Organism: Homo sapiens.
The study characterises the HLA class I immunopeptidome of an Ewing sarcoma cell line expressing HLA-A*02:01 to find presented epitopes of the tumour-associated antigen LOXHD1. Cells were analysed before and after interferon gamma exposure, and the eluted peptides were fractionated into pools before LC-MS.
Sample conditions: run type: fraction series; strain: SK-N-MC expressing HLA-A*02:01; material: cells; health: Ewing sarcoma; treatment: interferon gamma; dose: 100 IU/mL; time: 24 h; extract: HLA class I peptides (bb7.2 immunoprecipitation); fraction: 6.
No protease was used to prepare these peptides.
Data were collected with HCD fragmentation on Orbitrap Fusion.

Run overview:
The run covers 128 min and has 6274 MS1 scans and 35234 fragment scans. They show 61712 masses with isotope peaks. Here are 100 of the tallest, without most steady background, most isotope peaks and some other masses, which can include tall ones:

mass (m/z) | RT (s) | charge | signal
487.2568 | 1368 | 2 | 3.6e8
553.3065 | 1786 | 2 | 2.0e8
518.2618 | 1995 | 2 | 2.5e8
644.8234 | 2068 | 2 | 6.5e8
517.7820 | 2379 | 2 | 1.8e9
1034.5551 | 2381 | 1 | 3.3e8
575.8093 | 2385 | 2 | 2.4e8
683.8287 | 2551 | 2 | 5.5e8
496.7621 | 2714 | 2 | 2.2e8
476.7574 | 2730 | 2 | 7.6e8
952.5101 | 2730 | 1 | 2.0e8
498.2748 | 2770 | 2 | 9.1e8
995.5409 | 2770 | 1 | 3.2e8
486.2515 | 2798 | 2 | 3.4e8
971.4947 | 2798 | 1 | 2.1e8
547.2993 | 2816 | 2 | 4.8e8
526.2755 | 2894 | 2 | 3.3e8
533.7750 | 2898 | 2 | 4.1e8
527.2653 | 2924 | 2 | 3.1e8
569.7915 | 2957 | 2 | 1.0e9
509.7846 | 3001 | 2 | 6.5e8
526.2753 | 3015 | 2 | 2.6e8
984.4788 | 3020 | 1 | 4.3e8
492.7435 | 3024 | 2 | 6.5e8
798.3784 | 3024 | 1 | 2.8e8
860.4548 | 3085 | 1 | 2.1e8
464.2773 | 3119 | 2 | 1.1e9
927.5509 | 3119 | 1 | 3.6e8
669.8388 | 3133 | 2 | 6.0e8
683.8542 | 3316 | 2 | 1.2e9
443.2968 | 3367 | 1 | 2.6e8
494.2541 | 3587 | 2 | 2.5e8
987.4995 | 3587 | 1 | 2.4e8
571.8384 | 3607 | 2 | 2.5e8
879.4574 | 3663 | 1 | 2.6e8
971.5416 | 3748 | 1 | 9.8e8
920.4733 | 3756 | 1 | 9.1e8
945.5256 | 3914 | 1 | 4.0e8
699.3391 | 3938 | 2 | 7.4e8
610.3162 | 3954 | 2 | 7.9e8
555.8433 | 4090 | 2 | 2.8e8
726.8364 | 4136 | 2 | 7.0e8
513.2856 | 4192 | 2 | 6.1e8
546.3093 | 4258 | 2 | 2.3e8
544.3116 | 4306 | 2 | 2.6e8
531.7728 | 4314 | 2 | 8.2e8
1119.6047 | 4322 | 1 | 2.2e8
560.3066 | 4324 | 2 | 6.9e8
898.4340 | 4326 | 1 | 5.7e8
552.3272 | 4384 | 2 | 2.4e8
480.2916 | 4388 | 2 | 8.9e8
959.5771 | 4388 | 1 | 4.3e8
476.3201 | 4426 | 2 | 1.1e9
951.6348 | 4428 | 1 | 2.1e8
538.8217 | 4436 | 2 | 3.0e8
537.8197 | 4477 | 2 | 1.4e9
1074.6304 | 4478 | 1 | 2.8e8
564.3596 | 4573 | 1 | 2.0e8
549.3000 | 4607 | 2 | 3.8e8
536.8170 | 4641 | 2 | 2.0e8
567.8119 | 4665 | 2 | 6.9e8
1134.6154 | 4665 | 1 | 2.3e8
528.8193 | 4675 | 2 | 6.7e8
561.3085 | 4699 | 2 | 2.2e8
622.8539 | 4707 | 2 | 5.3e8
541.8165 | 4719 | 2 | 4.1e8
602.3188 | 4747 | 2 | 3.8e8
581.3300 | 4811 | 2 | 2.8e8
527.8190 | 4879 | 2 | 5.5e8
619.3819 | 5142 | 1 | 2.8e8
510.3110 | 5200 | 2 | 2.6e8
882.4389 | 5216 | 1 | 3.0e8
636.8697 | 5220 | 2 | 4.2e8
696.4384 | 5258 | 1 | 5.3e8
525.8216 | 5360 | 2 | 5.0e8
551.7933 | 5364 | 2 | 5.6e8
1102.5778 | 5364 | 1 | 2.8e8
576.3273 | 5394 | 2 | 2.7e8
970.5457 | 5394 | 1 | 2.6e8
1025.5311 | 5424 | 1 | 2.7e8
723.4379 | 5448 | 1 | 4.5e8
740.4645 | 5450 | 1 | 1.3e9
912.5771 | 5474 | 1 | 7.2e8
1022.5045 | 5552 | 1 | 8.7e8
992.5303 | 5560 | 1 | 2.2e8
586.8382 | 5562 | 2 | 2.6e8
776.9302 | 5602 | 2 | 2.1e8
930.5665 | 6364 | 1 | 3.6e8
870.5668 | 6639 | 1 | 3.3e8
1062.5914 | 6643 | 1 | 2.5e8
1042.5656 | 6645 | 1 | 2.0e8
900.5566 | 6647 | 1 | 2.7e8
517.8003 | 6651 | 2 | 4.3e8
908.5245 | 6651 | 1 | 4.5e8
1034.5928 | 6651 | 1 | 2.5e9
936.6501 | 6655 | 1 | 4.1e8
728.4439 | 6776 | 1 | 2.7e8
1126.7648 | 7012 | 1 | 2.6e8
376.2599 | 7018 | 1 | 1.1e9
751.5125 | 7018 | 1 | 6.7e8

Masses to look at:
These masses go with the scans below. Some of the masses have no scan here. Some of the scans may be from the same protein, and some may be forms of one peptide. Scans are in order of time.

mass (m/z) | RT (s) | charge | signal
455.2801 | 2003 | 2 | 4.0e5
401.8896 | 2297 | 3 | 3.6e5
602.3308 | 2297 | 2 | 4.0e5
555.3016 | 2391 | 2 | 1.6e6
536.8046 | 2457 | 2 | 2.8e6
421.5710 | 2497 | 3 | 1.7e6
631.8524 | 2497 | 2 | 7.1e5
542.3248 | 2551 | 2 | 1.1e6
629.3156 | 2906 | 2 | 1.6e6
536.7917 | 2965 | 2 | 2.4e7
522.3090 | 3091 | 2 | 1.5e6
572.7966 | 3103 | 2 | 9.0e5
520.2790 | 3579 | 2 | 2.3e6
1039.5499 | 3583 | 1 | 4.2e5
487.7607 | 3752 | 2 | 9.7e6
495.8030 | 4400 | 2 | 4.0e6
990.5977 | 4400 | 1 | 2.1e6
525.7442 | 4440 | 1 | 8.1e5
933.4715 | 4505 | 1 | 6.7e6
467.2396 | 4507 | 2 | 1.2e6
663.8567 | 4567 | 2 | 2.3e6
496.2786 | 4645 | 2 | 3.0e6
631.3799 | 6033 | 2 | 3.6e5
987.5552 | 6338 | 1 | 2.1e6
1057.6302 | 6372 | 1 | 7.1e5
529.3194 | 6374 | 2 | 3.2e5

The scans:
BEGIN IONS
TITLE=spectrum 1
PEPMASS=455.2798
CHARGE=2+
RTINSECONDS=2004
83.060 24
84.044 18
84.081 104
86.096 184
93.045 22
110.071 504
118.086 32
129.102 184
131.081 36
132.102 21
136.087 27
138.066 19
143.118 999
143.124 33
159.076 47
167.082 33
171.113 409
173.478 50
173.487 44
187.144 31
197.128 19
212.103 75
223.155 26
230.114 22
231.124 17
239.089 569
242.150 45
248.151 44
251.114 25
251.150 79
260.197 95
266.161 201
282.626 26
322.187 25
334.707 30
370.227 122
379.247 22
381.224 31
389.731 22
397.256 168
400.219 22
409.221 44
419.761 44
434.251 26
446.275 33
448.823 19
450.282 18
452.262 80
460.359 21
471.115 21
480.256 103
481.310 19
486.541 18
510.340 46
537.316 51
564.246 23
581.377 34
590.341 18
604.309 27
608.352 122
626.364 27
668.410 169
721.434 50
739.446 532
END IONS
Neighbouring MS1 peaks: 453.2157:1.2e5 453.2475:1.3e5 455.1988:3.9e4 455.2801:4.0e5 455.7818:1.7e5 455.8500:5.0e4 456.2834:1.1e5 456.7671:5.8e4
Ranking:
1. AVASALHKL	confident, 99%
Assigned peaks: 84.081 = imm. K-NH3; 86.096 = imm. L/I; 110.071 = imm. H; 131.081 = AS-CO internal; 132.102 = y1; 143.118 = a2; 159.076 = AS internal; 171.113 = b2; 212.103 = ASA-H2O internal; 223.155 = LH-CO internal; 230.114 = ASA internal; 242.150 = b3; 251.150 = LH internal; 260.197 = y2; 266.161 = HK internal; 322.187 = ALH internal; 334.707 = y6²⁺; 370.227 = y7²⁺; 379.247 = y3-H2O; 389.731 = b8²⁺; 397.256 = y3; 400.219 = b5; 409.221 = SALH internal; 419.761 = y8²⁺; 446.275 = prec-H2O²⁺; 450.282 = ALHK internal; 510.340 = y4; 581.377 = y5; 668.410 = y6; 721.434 = y7-H2O; 739.446 = y7

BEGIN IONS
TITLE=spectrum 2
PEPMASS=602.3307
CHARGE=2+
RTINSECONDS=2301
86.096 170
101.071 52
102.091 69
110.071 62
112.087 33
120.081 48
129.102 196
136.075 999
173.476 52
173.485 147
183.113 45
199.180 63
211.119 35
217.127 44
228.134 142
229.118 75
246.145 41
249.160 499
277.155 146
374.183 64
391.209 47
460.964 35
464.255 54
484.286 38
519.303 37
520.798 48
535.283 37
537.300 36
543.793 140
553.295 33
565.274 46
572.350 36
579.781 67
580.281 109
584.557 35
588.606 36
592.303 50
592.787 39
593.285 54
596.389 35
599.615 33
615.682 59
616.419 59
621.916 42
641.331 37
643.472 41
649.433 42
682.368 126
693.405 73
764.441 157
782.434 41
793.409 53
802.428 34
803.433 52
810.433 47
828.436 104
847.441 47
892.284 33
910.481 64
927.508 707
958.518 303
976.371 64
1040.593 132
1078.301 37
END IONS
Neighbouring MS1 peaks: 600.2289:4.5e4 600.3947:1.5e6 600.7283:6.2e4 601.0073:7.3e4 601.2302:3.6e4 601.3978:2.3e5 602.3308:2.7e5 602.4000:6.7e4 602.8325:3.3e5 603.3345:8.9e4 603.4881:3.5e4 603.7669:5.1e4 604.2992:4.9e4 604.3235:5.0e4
Ranking:
1. YLYARYKQV	confident, 99%
Assigned peaks: 86.096 = imm. L/I; 101.071 = imm. Q; 112.087 = imm. R-NH3; 136.075 = imm. Y; 228.134 = y2-H2O; 229.118 = y2-NH3; 246.145 = y2; 249.160 = a2; 277.155 = b2; 391.209 = YAR internal; 464.255 = y7²⁺; 519.303 = ARYK internal; 520.798 = y8²⁺; 535.283 = b8-NH3²⁺; 537.300 = y4; 543.793 = b8²⁺; 693.405 = y5; 764.441 = y6; 910.481 = y7-NH3; 927.508 = y7; 958.518 = b7; 1040.593 = y8

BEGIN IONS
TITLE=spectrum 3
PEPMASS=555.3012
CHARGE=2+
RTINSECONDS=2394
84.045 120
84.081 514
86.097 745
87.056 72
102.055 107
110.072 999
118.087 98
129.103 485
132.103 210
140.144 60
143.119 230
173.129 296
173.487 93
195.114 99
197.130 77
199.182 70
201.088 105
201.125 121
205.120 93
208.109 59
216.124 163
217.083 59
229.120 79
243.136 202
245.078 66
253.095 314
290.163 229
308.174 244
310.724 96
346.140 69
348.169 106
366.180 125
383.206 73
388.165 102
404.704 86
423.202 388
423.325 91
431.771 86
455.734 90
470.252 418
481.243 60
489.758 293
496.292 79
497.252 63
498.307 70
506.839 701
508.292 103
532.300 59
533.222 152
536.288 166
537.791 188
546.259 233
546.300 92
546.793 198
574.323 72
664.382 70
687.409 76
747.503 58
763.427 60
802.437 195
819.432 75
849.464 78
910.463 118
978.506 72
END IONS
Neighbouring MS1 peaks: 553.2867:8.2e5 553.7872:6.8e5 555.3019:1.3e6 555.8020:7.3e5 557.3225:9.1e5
Ranking:
1. GLHDIKNAEL	confident, 99%
Assigned peaks: 84.045 = imm. E-H2O; 84.081 = imm. K-NH3; 86.097 = imm. L/I; 87.056 = imm. N; 102.055 = imm. E; 110.072 = imm. H; 132.103 = y1; 143.119 = a2; 201.088 = AE internal; 201.125 = DI-CO internal; 229.120 = DI internal; 243.136 = y2-H2O; 253.095 = HD internal; 290.163 = b3-H2O; 308.174 = b3; 366.180 = LHD internal; 423.202 = b4; 470.252 = y8²⁺; 481.243 = b9-NH3²⁺; 489.758 = b9²⁺; 508.292 = a5; 536.288 = b5; 546.300 = prec-H2O²⁺; 546.793 = prec-NH3²⁺; 574.323 = y5; 664.382 = b6; 687.409 = y6; 802.437 = y7; 849.464 = b8; 978.506 = b9

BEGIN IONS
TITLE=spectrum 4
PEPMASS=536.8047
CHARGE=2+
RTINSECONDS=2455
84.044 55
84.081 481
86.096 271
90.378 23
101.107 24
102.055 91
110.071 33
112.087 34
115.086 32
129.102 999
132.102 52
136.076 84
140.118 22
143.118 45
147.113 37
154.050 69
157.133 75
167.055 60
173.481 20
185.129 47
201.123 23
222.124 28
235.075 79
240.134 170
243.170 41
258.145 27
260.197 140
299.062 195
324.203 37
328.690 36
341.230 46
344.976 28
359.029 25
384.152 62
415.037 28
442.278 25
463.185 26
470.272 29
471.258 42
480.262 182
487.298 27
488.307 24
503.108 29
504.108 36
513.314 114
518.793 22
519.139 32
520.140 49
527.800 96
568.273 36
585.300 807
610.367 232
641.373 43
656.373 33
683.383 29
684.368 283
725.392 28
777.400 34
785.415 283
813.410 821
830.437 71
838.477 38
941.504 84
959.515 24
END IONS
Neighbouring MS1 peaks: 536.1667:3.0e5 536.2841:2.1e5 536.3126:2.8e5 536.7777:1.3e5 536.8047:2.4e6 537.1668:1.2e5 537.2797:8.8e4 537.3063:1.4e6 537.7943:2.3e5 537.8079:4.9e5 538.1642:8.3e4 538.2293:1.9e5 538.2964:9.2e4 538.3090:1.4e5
Ranking:
1. ALREDVEKL	confident, 98%
Assigned peaks: 84.044 = imm. E-H2O; 84.081 = imm. K-NH3; 86.096 = imm. L/I; 101.107 = imm. K; 102.055 = imm. E; 112.087 = imm. R-NH3; 132.102 = y1; 157.133 = a2; 185.129 = b2; 240.134 = EK-H2O internal; 243.170 = y2-NH3; 258.145 = EK internal; 260.197 = y2; 324.203 = b3-NH3; 341.230 = b3; 442.278 = a4; 470.272 = b4; 471.258 = b8²⁺; 488.307 = y4; 527.800 = prec-H2O²⁺; 568.273 = b5-NH3; 585.300 = b5; 656.373 = a6; 684.368 = b6; 785.415 = a7; 813.410 = b7; 941.504 = b8
Probable co-eluting peptide: SM(+15.99)IDPPRAAV (2+), giving 235.075 = b2; 463.185 = b4; 513.314 = y5; 610.367 = y6; 725.392 = y7; 838.477 = y8

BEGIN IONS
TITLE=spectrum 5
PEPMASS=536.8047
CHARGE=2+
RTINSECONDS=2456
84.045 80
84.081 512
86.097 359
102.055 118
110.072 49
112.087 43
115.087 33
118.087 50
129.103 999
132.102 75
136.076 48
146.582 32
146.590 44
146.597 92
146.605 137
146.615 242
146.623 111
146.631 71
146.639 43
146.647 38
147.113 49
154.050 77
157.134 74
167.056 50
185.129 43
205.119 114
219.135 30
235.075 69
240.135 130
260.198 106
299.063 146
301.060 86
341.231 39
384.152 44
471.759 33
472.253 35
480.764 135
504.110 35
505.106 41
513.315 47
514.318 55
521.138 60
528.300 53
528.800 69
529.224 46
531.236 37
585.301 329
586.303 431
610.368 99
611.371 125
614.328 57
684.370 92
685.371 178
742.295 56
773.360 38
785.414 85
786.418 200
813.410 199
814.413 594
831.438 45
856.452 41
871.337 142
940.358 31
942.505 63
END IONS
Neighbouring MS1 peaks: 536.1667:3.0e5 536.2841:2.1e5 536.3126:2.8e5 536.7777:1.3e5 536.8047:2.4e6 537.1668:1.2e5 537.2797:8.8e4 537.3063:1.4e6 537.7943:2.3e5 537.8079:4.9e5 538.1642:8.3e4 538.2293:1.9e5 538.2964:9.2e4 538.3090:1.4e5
The same precursor as scan 4 and at about the same time. The peaks in common include scan 4's b2, b3, b5, b6, b7, y1 and y2.
Ranking:
1. ALREDVEKL	confident, 98%
Assigned peaks: 84.045 = imm. E-H2O; 84.081 = imm. K-NH3; 86.097 = imm. L/I; 102.055 = imm. E; 112.087 = imm. R-NH3; 132.102 = y1; 157.134 = a2; 185.129 = b2; 260.198 = y2; 341.231 = b3; 585.301 = b5; 684.370 = b6; 785.414 = a7; 813.410 = b7

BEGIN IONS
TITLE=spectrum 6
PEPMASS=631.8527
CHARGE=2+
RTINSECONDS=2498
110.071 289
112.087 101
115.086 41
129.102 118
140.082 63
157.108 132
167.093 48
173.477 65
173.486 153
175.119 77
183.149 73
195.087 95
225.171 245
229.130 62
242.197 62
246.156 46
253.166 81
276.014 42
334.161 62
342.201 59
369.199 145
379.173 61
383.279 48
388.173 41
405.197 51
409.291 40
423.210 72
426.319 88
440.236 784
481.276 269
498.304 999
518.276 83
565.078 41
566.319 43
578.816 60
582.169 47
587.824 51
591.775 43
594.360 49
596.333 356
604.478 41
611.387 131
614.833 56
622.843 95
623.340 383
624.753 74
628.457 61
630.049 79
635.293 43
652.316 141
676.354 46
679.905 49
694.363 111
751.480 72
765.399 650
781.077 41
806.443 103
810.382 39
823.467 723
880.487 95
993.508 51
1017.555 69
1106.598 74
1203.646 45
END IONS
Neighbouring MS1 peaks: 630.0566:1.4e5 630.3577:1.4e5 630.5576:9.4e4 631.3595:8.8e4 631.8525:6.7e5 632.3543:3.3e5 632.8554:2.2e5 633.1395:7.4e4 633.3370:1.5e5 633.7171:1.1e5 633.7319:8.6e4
Ranking:
1. RILDIPDGHRA	confident, 99%
Assigned peaks: 110.071 = imm. H; 112.087 = imm. R-NH3; 167.093 = GH-CO internal; 195.087 = GH internal; 229.130 = y2-NH3; 242.197 = a2; 246.156 = y2; 253.166 = b2-NH3; 342.201 = ILD internal; 383.279 = b3; 423.210 = y4-NH3; 440.236 = y4; 481.276 = b4-NH3; 498.304 = b4; 578.816 = b10-NH3²⁺; 594.360 = b5-NH3; 611.387 = b5; 622.843 = prec-H2O²⁺; 623.340 = prec-NH3²⁺; 635.293 = y6-NH3; 652.316 = y6; 765.399 = y7; 806.443 = b7-NH3; 823.467 = b7; 880.487 = b8; 993.508 = y9; 1017.555 = b9; 1106.598 = y10

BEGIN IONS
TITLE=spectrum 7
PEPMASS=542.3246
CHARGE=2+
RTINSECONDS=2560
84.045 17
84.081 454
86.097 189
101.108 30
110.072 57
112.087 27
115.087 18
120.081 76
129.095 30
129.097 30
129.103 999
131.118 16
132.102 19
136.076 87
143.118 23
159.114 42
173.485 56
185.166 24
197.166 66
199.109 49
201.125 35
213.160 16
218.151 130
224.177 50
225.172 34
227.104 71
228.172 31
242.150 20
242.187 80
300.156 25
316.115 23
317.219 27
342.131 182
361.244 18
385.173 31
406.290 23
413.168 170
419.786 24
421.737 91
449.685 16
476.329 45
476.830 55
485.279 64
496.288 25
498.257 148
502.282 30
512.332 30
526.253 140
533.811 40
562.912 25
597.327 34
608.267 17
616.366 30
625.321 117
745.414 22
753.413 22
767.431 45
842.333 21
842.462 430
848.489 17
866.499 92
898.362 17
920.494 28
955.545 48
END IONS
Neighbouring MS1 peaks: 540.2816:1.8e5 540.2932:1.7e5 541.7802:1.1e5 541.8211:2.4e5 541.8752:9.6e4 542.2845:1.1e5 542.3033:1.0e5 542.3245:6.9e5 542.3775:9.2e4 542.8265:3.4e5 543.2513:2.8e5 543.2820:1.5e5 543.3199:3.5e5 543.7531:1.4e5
Ranking:
1. KLPEDALVKA	confident, 99%
Assigned peaks: 84.045 = imm. E-H2O; 84.081 = imm. K-NH3; 86.097 = imm. L/I; 101.108 = a1; 201.125 = y2-NH3; 218.151 = y2; 224.177 = b2-H2O; 242.187 = b2; 300.156 = DAL internal; 316.115 = EDA internal; 317.219 = y3; 342.131 = PED internal; 413.168 = PEDA internal; 421.737 = y8²⁺; 526.253 = PEDAL internal; 533.811 = prec-NH3²⁺; 616.366 = y6; 625.321 = PEDALV internal; 745.414 = y7; 767.431 = b7; 842.462 = y8; 848.489 = b8-H2O; 866.499 = b8; 955.545 = y9

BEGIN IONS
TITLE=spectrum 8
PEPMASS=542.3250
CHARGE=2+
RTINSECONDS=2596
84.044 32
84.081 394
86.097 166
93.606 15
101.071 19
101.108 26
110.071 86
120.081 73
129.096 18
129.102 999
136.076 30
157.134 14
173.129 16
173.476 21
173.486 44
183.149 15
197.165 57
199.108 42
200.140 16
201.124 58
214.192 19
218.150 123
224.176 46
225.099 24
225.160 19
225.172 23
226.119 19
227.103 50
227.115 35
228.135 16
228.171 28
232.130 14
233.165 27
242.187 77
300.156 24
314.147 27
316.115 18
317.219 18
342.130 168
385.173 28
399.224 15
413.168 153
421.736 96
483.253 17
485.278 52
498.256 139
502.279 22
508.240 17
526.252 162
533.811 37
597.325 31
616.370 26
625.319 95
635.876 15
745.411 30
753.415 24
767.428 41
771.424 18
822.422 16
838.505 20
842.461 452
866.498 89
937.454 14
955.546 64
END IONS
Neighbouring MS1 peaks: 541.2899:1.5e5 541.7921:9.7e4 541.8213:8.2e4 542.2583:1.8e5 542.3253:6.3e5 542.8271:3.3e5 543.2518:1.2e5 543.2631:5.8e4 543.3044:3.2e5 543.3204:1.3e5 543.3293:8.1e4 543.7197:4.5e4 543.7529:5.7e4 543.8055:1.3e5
The same precursor as scan 7. Shared peaks include scan 7's b8, y2, y3, y6, y7, y8, y8²⁺ and y9.
Ranking:
1. KLPEDALVKA	confident, 99%
Assigned peaks: 84.044 = imm. E-H2O; 84.081 = imm. K-NH3; 86.097 = imm. L/I; 101.108 = a1; 200.140 = y2-H2O; 201.124 = y2-NH3; 214.192 = a2; 218.150 = y2; 224.176 = b2-H2O; 225.160 = b2-NH3; 242.187 = b2; 300.156 = DAL internal; 316.115 = EDA internal; 317.219 = y3; 342.130 = PED internal; 399.224 = DALV internal; 413.168 = PEDA internal; 421.736 = y8²⁺; 526.252 = PEDAL internal; 533.811 = prec-NH3²⁺; 616.370 = y6; 625.319 = PEDALV internal; 745.411 = y7; 767.428 = b7; 838.505 = a8; 842.461 = y8; 866.498 = b8; 955.546 = y9

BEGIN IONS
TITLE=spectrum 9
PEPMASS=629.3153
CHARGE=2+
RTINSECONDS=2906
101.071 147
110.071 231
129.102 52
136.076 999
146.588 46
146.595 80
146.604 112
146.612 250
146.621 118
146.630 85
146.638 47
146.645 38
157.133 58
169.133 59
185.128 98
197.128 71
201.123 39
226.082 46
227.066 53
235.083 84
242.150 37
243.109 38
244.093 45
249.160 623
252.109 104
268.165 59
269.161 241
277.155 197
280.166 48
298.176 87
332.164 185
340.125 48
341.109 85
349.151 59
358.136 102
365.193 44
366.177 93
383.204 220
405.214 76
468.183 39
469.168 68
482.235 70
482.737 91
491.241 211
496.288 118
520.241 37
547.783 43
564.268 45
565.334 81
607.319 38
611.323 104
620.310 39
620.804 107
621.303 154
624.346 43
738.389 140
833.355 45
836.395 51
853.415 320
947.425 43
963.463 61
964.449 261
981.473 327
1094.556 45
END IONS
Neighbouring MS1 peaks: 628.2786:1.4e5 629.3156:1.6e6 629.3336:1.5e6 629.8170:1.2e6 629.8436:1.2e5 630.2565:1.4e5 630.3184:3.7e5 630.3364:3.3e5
Ranking:
1. YLQDNQINHI	confident, 99%
Assigned peaks: 101.071 = imm. Q; 110.071 = imm. H; 136.076 = imm. Y; 242.150 = LQ internal; 243.109 = NQ internal; 244.093 = QD internal; 249.160 = a2; 252.109 = NH internal; 269.161 = y2; 277.155 = b2; 358.136 = QDN internal; 365.193 = y3-H2O; 366.177 = y3-NH3; 383.204 = y3; 405.214 = b3; 482.235 = y8-H2O²⁺; 491.241 = y8²⁺; 496.288 = y4; 520.241 = b4; 547.783 = y9²⁺; 607.319 = y5-NH3; 620.310 = prec-H2O²⁺; 620.804 = prec-NH3²⁺; 621.303 = prec-NH3²⁺ 13C; 624.346 = y5; 738.389 = y6; 836.395 = y7-NH3; 853.415 = y7; 963.463 = y8-H2O; 964.449 = y8-NH3; 981.473 = y8; 1094.556 = y9

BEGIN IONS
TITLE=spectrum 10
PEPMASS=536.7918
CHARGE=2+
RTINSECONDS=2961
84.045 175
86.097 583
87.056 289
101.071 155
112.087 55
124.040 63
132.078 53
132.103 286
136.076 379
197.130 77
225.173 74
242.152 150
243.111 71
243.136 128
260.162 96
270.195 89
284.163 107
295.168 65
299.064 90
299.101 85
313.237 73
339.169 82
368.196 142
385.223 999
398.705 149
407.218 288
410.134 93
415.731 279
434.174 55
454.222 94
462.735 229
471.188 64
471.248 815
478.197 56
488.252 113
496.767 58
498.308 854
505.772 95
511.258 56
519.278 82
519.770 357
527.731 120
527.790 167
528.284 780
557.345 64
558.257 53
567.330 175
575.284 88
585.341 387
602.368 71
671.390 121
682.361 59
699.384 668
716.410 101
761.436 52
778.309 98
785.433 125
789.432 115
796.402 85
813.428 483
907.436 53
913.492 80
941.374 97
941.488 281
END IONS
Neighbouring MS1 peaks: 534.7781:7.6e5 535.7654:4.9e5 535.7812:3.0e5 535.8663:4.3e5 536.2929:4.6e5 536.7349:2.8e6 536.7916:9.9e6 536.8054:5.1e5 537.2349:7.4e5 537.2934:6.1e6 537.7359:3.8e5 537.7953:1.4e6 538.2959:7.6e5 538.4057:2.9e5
Ranking:
1. RLDISNNQL	likely, 75%
2. RIDLSNNQI	unlikely, 25%
Assigned peaks, taking the likeliest candidate: 84.045 = imm. Q-NH3; 86.097 = imm. L/I; 87.056 = imm. N; 101.071 = imm. Q; 112.087 = imm. R-NH3; 132.103 = y1; 242.152 = y2-H2O; 243.111 = NQ internal; 243.136 = y2-NH3; 260.162 = y2; 270.195 = b2; 368.196 = b3-NH3; 385.223 = b3; 398.705 = b7-NH3²⁺; 407.218 = b7²⁺; 462.735 = b8-NH3²⁺; 471.248 = b8²⁺; 488.252 = y4; 498.308 = b4; 527.790 = prec-H2O²⁺; 528.284 = prec-NH3²⁺; 557.345 = a5; 558.257 = y5-NH3; 567.330 = b5-H2O; 575.284 = y5; 585.341 = b5; 671.390 = a6; 682.361 = b6-NH3; 699.384 = b6; 785.433 = a7; 796.402 = b7-NH3; 813.428 = b7; 913.492 = a8; 941.488 = b8

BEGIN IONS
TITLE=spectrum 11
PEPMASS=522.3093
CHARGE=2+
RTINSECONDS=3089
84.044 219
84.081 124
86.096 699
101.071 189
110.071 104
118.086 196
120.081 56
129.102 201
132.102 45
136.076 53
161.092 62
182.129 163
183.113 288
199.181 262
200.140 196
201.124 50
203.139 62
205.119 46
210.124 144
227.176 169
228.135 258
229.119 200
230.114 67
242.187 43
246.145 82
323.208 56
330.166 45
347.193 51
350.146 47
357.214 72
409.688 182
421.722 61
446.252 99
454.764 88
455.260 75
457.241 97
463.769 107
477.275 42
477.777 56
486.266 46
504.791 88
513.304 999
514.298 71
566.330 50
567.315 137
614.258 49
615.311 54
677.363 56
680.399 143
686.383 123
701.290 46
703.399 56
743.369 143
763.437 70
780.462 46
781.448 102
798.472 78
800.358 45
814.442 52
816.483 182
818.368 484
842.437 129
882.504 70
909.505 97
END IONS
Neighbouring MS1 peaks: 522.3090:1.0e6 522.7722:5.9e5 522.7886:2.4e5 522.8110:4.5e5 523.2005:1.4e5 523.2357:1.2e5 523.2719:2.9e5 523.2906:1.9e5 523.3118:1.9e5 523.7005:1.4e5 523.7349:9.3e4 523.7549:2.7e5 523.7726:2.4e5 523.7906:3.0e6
Ranking:
1. QVIKDITQV	confident, 99%
Assigned peaks: 84.044 = imm. Q-NH3; 84.081 = imm. K-NH3; 86.096 = imm. L/I; 101.071 = a1; 118.086 = y1; 200.140 = a2; 210.124 = b2-H2O; 228.135 = b2; 229.119 = y2-NH3; 230.114 = TQ internal; 242.187 = IK internal; 246.145 = y2; 323.208 = b3-H2O; 330.166 = y3-NH3; 347.193 = y3; 357.214 = IKD internal; 454.764 = b8-H2O²⁺; 455.260 = b8-NH3²⁺; 463.769 = b8²⁺; 513.304 = prec-H2O²⁺; 566.330 = b5-H2O; 567.315 = b5-NH3; 680.399 = b6-NH3; 703.399 = y6; 780.462 = b7-H2O; 781.448 = b7-NH3; 798.472 = b7; 816.483 = y7; 909.505 = b8-NH3

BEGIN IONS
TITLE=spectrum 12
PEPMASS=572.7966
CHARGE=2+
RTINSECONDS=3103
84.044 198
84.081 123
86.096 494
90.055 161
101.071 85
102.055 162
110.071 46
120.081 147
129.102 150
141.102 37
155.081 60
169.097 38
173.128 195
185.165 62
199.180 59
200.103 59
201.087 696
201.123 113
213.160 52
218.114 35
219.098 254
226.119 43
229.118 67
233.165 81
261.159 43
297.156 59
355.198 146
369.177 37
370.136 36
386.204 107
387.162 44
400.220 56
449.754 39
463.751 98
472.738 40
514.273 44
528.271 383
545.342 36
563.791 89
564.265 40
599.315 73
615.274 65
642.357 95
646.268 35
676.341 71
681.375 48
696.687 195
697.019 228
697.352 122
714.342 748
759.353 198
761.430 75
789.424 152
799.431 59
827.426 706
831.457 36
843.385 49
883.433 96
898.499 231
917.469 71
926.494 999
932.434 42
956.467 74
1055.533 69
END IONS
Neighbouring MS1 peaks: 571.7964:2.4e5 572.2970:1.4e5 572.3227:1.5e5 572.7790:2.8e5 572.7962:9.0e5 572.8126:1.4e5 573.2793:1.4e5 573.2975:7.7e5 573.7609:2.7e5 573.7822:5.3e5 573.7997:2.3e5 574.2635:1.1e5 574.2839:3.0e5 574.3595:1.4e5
Ranking:
1. VLDRDDLVEA	confident, 99%
Assigned peaks: 84.044 = imm. E-H2O; 86.096 = imm. L/I; 90.055 = y1; 102.055 = imm. E; 185.165 = a2; 201.087 = y2-H2O; 201.123 = LD-CO internal; 213.160 = b2; 219.098 = y2; 229.118 = LD internal; 387.162 = DRD internal; 463.751 = b8²⁺; 528.271 = b9²⁺; 563.791 = prec-H2O²⁺; 599.315 = b5; 714.342 = b6; 799.431 = a7; 827.426 = b7; 898.499 = a8; 926.494 = b8; 932.434 = y8; 1055.533 = b9

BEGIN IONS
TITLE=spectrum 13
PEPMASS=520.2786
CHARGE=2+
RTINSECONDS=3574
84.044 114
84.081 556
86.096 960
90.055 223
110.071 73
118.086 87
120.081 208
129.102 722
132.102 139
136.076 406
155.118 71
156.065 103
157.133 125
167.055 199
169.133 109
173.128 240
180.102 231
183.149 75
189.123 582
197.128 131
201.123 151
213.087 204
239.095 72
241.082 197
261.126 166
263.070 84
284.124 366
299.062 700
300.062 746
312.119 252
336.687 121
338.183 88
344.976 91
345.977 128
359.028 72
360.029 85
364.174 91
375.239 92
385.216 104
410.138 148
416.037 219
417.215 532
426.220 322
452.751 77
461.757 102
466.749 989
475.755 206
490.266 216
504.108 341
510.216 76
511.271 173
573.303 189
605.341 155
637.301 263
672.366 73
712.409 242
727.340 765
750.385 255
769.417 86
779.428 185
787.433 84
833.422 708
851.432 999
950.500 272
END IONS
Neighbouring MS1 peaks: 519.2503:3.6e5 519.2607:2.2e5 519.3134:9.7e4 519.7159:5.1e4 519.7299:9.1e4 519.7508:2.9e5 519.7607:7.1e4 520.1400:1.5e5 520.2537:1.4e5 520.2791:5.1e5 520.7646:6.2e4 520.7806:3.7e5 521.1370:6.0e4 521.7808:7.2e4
Ranking:
1. KVFDM(+15.99)LTVA	confident, 99%
Assigned peaks: 84.081 = imm. K-NH3; 86.096 = imm. L/I; 90.055 = y1; 120.081 = imm. F; 173.128 = TV-CO internal; 189.123 = y2; 201.123 = TV internal; 261.126 = M(+15.99)L internal; 263.070 = DM(+15.99) internal; 375.239 = b3; 410.138 = FDM(+15.99) internal; 417.215 = b7-H2O²⁺; 426.220 = b7²⁺; 466.749 = b8-H2O²⁺; 475.755 = b8²⁺; 490.266 = b4; 511.271 = prec-H2O²⁺; 573.303 = b5-CH4SO; 637.301 = b5; 750.385 = b6; 787.433 = b7-CH4SO; 833.422 = b7-H2O; 851.432 = b7; 950.500 = b8

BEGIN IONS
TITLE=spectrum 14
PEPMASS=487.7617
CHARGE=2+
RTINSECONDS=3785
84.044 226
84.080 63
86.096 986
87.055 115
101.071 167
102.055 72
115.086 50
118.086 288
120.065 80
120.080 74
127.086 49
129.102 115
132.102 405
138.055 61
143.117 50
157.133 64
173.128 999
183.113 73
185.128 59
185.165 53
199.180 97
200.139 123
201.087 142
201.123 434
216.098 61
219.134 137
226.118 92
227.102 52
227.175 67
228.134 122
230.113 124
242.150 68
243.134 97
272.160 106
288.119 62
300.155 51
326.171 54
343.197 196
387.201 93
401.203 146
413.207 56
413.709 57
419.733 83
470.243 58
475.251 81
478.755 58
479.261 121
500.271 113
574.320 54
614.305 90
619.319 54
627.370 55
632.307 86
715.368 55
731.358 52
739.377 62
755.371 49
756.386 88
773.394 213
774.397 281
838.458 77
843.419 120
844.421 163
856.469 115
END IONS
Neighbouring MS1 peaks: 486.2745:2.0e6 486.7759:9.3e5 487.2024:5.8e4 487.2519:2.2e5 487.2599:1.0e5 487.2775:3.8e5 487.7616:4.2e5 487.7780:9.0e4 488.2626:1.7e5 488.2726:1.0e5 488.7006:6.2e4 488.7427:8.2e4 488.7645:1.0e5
Ranking:
1. SLAEVNTQL	confident, 99%
Assigned peaks: 84.044 = imm. E-H2O; 86.096 = imm. L/I; 87.055 = imm. N; 101.071 = imm. Q; 102.055 = imm. E; 132.102 = y1; 157.133 = LA-CO internal; 173.128 = a2; 183.113 = b2-H2O; 185.128 = LA internal; 201.087 = AE internal; 201.123 = b2; 216.098 = NT internal; 230.113 = TQ internal; 242.150 = y2-H2O; 243.134 = y2-NH3; 272.160 = b3; 300.155 = AEV internal; 343.197 = y3-H2O; 401.203 = b4; 475.251 = y4; 478.755 = prec-H2O²⁺; 500.271 = b5; 574.320 = y5; 715.368 = b7; 756.386 = y7-H2O; 774.397 = y7; 843.419 = b8

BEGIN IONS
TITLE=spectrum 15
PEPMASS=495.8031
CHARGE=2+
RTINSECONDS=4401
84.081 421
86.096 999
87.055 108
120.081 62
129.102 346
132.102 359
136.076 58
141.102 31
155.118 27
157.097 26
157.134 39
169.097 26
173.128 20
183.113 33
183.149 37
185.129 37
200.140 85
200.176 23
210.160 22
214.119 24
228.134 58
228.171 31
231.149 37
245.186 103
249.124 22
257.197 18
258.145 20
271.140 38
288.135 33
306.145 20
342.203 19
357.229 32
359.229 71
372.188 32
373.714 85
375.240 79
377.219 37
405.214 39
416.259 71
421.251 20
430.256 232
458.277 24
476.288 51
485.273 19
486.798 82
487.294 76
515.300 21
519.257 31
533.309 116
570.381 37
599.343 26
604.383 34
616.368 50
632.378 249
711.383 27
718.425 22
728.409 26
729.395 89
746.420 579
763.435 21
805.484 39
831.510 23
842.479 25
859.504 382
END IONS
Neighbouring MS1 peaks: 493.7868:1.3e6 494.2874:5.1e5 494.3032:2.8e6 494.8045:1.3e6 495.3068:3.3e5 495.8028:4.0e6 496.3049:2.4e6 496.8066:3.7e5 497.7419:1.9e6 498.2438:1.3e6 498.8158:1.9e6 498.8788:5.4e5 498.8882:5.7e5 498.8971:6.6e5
Ranking:
1. KVFTGVNLL	confident, 99%
Assigned peaks: 84.081 = imm. K-NH3; 86.096 = imm. L/I; 87.055 = imm. N; 120.081 = imm. F; 129.102 = GV-CO internal; 132.102 = y1; 157.097 = GV internal; 200.140 = NL-CO internal; 200.176 = a2; 210.160 = b2-H2O; 214.119 = VN internal; 228.134 = NL internal; 228.171 = b2; 245.186 = y2; 249.124 = FT internal; 258.145 = TGV internal; 271.140 = GVN internal; 288.135 = FTG-H2O internal; 306.145 = FTG internal; 342.203 = y3-NH3; 357.229 = b3-H2O; 359.229 = y3; 372.188 = TGVN internal; 373.714 = b7²⁺; 375.240 = b3; 405.214 = VFTG internal; 421.251 = b8-H2O²⁺; 430.256 = b8²⁺; 458.277 = b4-H2O; 476.288 = b4; 486.798 = prec-H2O²⁺; 487.294 = prec-NH3²⁺; 515.300 = b5-H2O; 533.309 = b5; 599.343 = y6-NH3; 604.383 = a6; 616.368 = y6; 632.378 = b6; 718.425 = a7; 728.409 = b7-H2O; 729.395 = b7-NH3; 746.420 = b7; 763.435 = y7; 831.510 = a8; 842.479 = b8-NH3; 859.504 = b8

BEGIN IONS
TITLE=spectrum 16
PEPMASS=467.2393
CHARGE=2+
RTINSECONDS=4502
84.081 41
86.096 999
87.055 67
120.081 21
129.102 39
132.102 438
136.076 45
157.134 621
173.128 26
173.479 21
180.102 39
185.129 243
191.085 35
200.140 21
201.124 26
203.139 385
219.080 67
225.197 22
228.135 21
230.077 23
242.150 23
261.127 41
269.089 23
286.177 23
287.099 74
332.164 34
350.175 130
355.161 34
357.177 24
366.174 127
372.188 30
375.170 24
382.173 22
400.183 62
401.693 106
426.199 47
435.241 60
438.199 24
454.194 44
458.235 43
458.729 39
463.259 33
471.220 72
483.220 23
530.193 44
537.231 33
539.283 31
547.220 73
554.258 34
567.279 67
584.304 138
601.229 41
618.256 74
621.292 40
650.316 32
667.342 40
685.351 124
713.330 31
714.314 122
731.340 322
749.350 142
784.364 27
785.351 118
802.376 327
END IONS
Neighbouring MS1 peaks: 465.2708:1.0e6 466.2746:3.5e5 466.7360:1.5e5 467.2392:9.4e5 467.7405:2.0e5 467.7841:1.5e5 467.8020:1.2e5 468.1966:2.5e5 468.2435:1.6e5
Ranking:
1. ALGDNLM(+15.99)AL	confident, 99%
Assigned peaks: 86.096 = imm. L/I; 87.055 = imm. N; 132.102 = y1; 157.134 = a2; 185.129 = b2; 191.085 = M(+15.99)A-CO internal; 200.140 = NL-CO internal; 203.139 = y2; 219.080 = M(+15.99)A internal; 228.135 = NL internal; 230.077 = DN internal; 242.150 = b3; 261.127 = LM(+15.99) internal; 286.177 = y3-CH4SO; 287.099 = GDN internal; 332.164 = y3-H2O; 350.175 = y3; 357.177 = b4; 375.170 = NLM(+15.99) internal; 400.183 = LGDN internal; 435.241 = prec-CH4SO²⁺; 454.194 = b5-NH3; 458.235 = prec-H2O²⁺; 458.729 = prec-NH3²⁺; 463.259 = y4; 471.220 = b5; 567.279 = b6-NH3; 584.304 = b6; 667.342 = b7-CH4SO; 685.351 = y7-CH4SO; 713.330 = b7-H2O; 714.314 = b7-NH3; 731.340 = b7; 749.350 = y7; 784.364 = b8-H2O; 785.351 = b8-NH3; 802.376 = b8

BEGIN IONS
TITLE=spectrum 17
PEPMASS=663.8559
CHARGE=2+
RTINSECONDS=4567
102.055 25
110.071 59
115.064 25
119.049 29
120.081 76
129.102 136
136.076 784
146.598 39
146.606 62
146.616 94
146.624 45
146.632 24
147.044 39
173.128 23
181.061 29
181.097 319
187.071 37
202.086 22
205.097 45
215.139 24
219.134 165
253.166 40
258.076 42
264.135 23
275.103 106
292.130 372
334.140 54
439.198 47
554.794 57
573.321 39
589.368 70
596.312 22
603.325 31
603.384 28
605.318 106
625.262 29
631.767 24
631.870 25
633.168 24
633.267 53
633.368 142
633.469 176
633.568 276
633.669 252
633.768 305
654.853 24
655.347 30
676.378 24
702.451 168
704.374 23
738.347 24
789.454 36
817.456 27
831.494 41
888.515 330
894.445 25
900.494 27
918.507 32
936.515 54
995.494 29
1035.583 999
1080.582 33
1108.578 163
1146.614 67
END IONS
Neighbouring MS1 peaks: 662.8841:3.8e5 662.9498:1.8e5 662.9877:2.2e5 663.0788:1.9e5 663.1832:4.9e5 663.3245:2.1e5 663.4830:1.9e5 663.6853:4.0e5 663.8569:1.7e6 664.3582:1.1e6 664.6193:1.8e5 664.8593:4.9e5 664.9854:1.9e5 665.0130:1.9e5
Ranking:
1. YQFGEIRTITV	confident, 99%
Assigned peaks: 102.055 = imm. E; 120.081 = imm. F; 136.076 = imm. Y; 187.071 = GE internal; 205.097 = FG internal; 215.139 = TI internal; 219.134 = y2; 264.135 = a2; 275.103 = b2-NH3; 292.130 = b2; 334.140 = FGE internal; 439.198 = b3; 554.794 = b9²⁺; 573.321 = y10-H2O²⁺; 589.368 = y5; 596.312 = b10-H2O²⁺; 605.318 = b10²⁺; 625.262 = b5; 654.853 = prec-H2O²⁺; 655.347 = prec-NH3²⁺; 702.451 = y6; 738.347 = b6; 831.494 = y7; 888.515 = y8; 894.445 = b7; 995.494 = b8; 1035.583 = y9; 1080.582 = a9; 1108.578 = b9; 1146.614 = y10-NH3

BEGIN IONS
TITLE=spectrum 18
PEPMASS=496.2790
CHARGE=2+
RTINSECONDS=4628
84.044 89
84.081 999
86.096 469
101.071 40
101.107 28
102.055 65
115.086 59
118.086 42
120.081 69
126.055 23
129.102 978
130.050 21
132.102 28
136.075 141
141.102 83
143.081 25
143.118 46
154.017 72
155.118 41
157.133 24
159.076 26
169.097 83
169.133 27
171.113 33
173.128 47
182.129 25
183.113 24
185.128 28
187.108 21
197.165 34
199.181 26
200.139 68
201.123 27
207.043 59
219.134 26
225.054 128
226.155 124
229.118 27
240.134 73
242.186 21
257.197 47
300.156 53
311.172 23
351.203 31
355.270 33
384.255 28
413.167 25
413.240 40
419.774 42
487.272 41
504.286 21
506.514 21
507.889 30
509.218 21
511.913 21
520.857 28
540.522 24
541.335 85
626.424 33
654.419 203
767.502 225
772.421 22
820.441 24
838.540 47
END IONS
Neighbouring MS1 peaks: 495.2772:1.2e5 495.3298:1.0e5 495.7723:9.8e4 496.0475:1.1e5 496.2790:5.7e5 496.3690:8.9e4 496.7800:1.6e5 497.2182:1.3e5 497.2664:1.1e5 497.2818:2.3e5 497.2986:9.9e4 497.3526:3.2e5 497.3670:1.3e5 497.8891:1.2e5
Ranking: no confident match

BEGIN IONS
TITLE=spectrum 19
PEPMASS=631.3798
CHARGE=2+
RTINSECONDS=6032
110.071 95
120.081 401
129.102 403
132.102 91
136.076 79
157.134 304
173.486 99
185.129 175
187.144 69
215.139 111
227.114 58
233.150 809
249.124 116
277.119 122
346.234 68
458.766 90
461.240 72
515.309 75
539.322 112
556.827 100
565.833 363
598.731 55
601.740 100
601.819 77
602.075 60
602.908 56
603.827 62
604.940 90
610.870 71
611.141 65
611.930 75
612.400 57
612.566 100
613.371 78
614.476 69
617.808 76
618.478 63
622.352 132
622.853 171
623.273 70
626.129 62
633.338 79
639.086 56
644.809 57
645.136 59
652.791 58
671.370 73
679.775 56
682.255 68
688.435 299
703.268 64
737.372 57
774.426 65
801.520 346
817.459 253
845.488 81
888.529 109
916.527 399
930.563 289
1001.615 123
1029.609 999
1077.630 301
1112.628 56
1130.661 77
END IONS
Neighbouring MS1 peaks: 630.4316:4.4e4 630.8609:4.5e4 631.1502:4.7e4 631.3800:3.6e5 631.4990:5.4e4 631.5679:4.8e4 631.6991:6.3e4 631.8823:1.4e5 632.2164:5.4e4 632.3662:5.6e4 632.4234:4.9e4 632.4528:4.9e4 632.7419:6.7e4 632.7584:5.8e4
Ranking:
1. ALFELSRVITL	confident, 99%
Assigned peaks: 120.081 = imm. F; 132.102 = y1; 157.134 = a2; 185.129 = b2; 215.139 = y2-H2O; 233.150 = y2; 249.124 = FE-CO internal; 277.119 = FE internal; 346.234 = y3; 458.766 = b8²⁺; 461.240 = b4; 515.309 = b9²⁺; 539.322 = y9²⁺; 556.827 = b10-H2O²⁺; 565.833 = b10²⁺; 688.435 = y6; 801.520 = y7; 817.459 = b7; 888.529 = a8; 916.527 = b8; 930.563 = y8; 1001.615 = a9; 1029.609 = b9; 1077.630 = y9; 1130.661 = b10

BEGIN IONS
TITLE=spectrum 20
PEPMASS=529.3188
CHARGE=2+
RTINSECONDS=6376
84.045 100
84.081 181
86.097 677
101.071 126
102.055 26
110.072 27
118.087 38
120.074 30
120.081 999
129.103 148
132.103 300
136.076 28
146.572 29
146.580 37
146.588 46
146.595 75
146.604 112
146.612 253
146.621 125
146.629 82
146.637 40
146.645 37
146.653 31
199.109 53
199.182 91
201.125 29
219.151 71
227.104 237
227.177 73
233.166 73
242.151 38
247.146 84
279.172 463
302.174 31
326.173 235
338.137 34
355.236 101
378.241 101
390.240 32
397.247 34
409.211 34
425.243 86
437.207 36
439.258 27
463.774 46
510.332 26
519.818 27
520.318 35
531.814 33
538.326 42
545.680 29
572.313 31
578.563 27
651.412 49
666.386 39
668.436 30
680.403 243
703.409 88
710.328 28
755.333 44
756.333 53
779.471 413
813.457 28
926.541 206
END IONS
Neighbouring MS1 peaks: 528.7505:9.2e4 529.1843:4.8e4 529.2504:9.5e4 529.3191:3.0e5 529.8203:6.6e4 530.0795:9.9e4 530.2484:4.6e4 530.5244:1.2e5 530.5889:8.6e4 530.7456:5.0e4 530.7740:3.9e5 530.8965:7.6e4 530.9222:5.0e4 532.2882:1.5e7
Ranking:
1. LLQPEVVFI	confident, 99%
Assigned peaks: 84.045 = imm. E-H2O; 86.097 = imm. L/I; 101.071 = imm. Q; 102.055 = imm. E; 120.081 = imm. F; 132.103 = y1; 199.109 = PE-CO internal; 199.182 = a2; 219.151 = VF-CO internal; 227.104 = PE internal; 227.177 = b2; 242.151 = LQ internal; 247.146 = VF internal; 279.172 = y2; 326.173 = PEV internal; 355.236 = b3; 378.241 = y3; 425.243 = PEVV internal; 520.318 = prec-H2O²⁺; 572.313 = PEVVF internal; 680.403 = b6; 703.409 = y6; 779.471 = b7; 813.457 = y7-H2O; 926.541 = b8

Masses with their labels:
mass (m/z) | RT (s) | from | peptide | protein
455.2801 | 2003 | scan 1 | AVASALHKL | CEP250
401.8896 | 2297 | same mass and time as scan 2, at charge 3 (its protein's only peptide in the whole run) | YLYARYKQV | ACBD6 (rests on one peptide)
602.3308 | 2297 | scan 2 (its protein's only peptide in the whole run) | YLYARYKQV | ACBD6 (rests on one peptide)
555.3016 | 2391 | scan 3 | GLHDIKNAEL | TTC13
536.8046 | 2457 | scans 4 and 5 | ALREDVEKL | CEP250
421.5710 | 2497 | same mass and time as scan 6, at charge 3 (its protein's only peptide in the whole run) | RILDIPDGHRA | FAM117A (rests on one peptide)
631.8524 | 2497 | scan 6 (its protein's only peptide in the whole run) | RILDIPDGHRA | FAM117A (rests on one peptide)
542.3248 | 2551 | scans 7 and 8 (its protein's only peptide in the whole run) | KLPEDALVKA | MSX1 (rests on one peptide)
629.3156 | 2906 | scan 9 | YLQDNQINHI | FLRT2
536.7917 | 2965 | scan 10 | RLDISNNQL (I or L uncertain) | FLRT2 (or a close relative)
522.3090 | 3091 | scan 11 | QVIKDITQV | CEP250
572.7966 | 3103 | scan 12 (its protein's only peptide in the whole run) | VLDRDDLVEA | MEPCE (rests on one peptide)
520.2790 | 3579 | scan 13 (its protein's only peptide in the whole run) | KVFDM(+15.99)LTVA | PPP6C (rests on one peptide)
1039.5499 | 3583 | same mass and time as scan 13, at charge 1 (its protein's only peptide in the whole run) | KVFDM(+15.99)LTVA | PPP6C (rests on one peptide)
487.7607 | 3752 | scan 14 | SLAEVNTQL | CEP250
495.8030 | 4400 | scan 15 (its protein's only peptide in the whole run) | KVFTGVNLL | SLC7A3 (rests on one peptide)
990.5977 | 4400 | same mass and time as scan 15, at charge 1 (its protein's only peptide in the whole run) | KVFTGVNLL | SLC7A3 (rests on one peptide)
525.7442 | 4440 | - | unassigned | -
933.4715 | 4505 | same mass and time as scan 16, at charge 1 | ALGDNLM(+15.99)AL | CNOT10
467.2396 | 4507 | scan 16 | ALGDNLM(+15.99)AL | CNOT10
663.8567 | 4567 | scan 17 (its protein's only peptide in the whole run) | YQFGEIRTITV | RBM22 (rests on one peptide)
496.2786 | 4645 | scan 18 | unassigned | -
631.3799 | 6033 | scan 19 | ALFELSRVITL | TTC13
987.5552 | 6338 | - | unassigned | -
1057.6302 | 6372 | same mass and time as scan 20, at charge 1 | LLQPEVVFI | MPPE1
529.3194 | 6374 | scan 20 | LLQPEVVFI | MPPE1

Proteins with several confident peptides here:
- Scans 1, 4, 5, 11 and 14: 4 peptides of Centrosome-associated protein CEP250 (CEP250, Q9BV73). These scans cover residues 112-120, 133-141, 343-351 and 1240-1248 of its 2442 residues.
- Scans 3 and 19: 2 peptides of Tetratricopeptide repeat protein 13 (TTC13, Q8NBP0). These scans cover residues 191-211 of its 860 residues.
- Scans 9 and 10: 2 peptides of Leucine-rich repeat transmembrane protein FLRT2 (FLRT2, O43155). These scans cover residues 258-267 and 280-288 of its 660 residues. 1 of the peptides could also come from a close relative.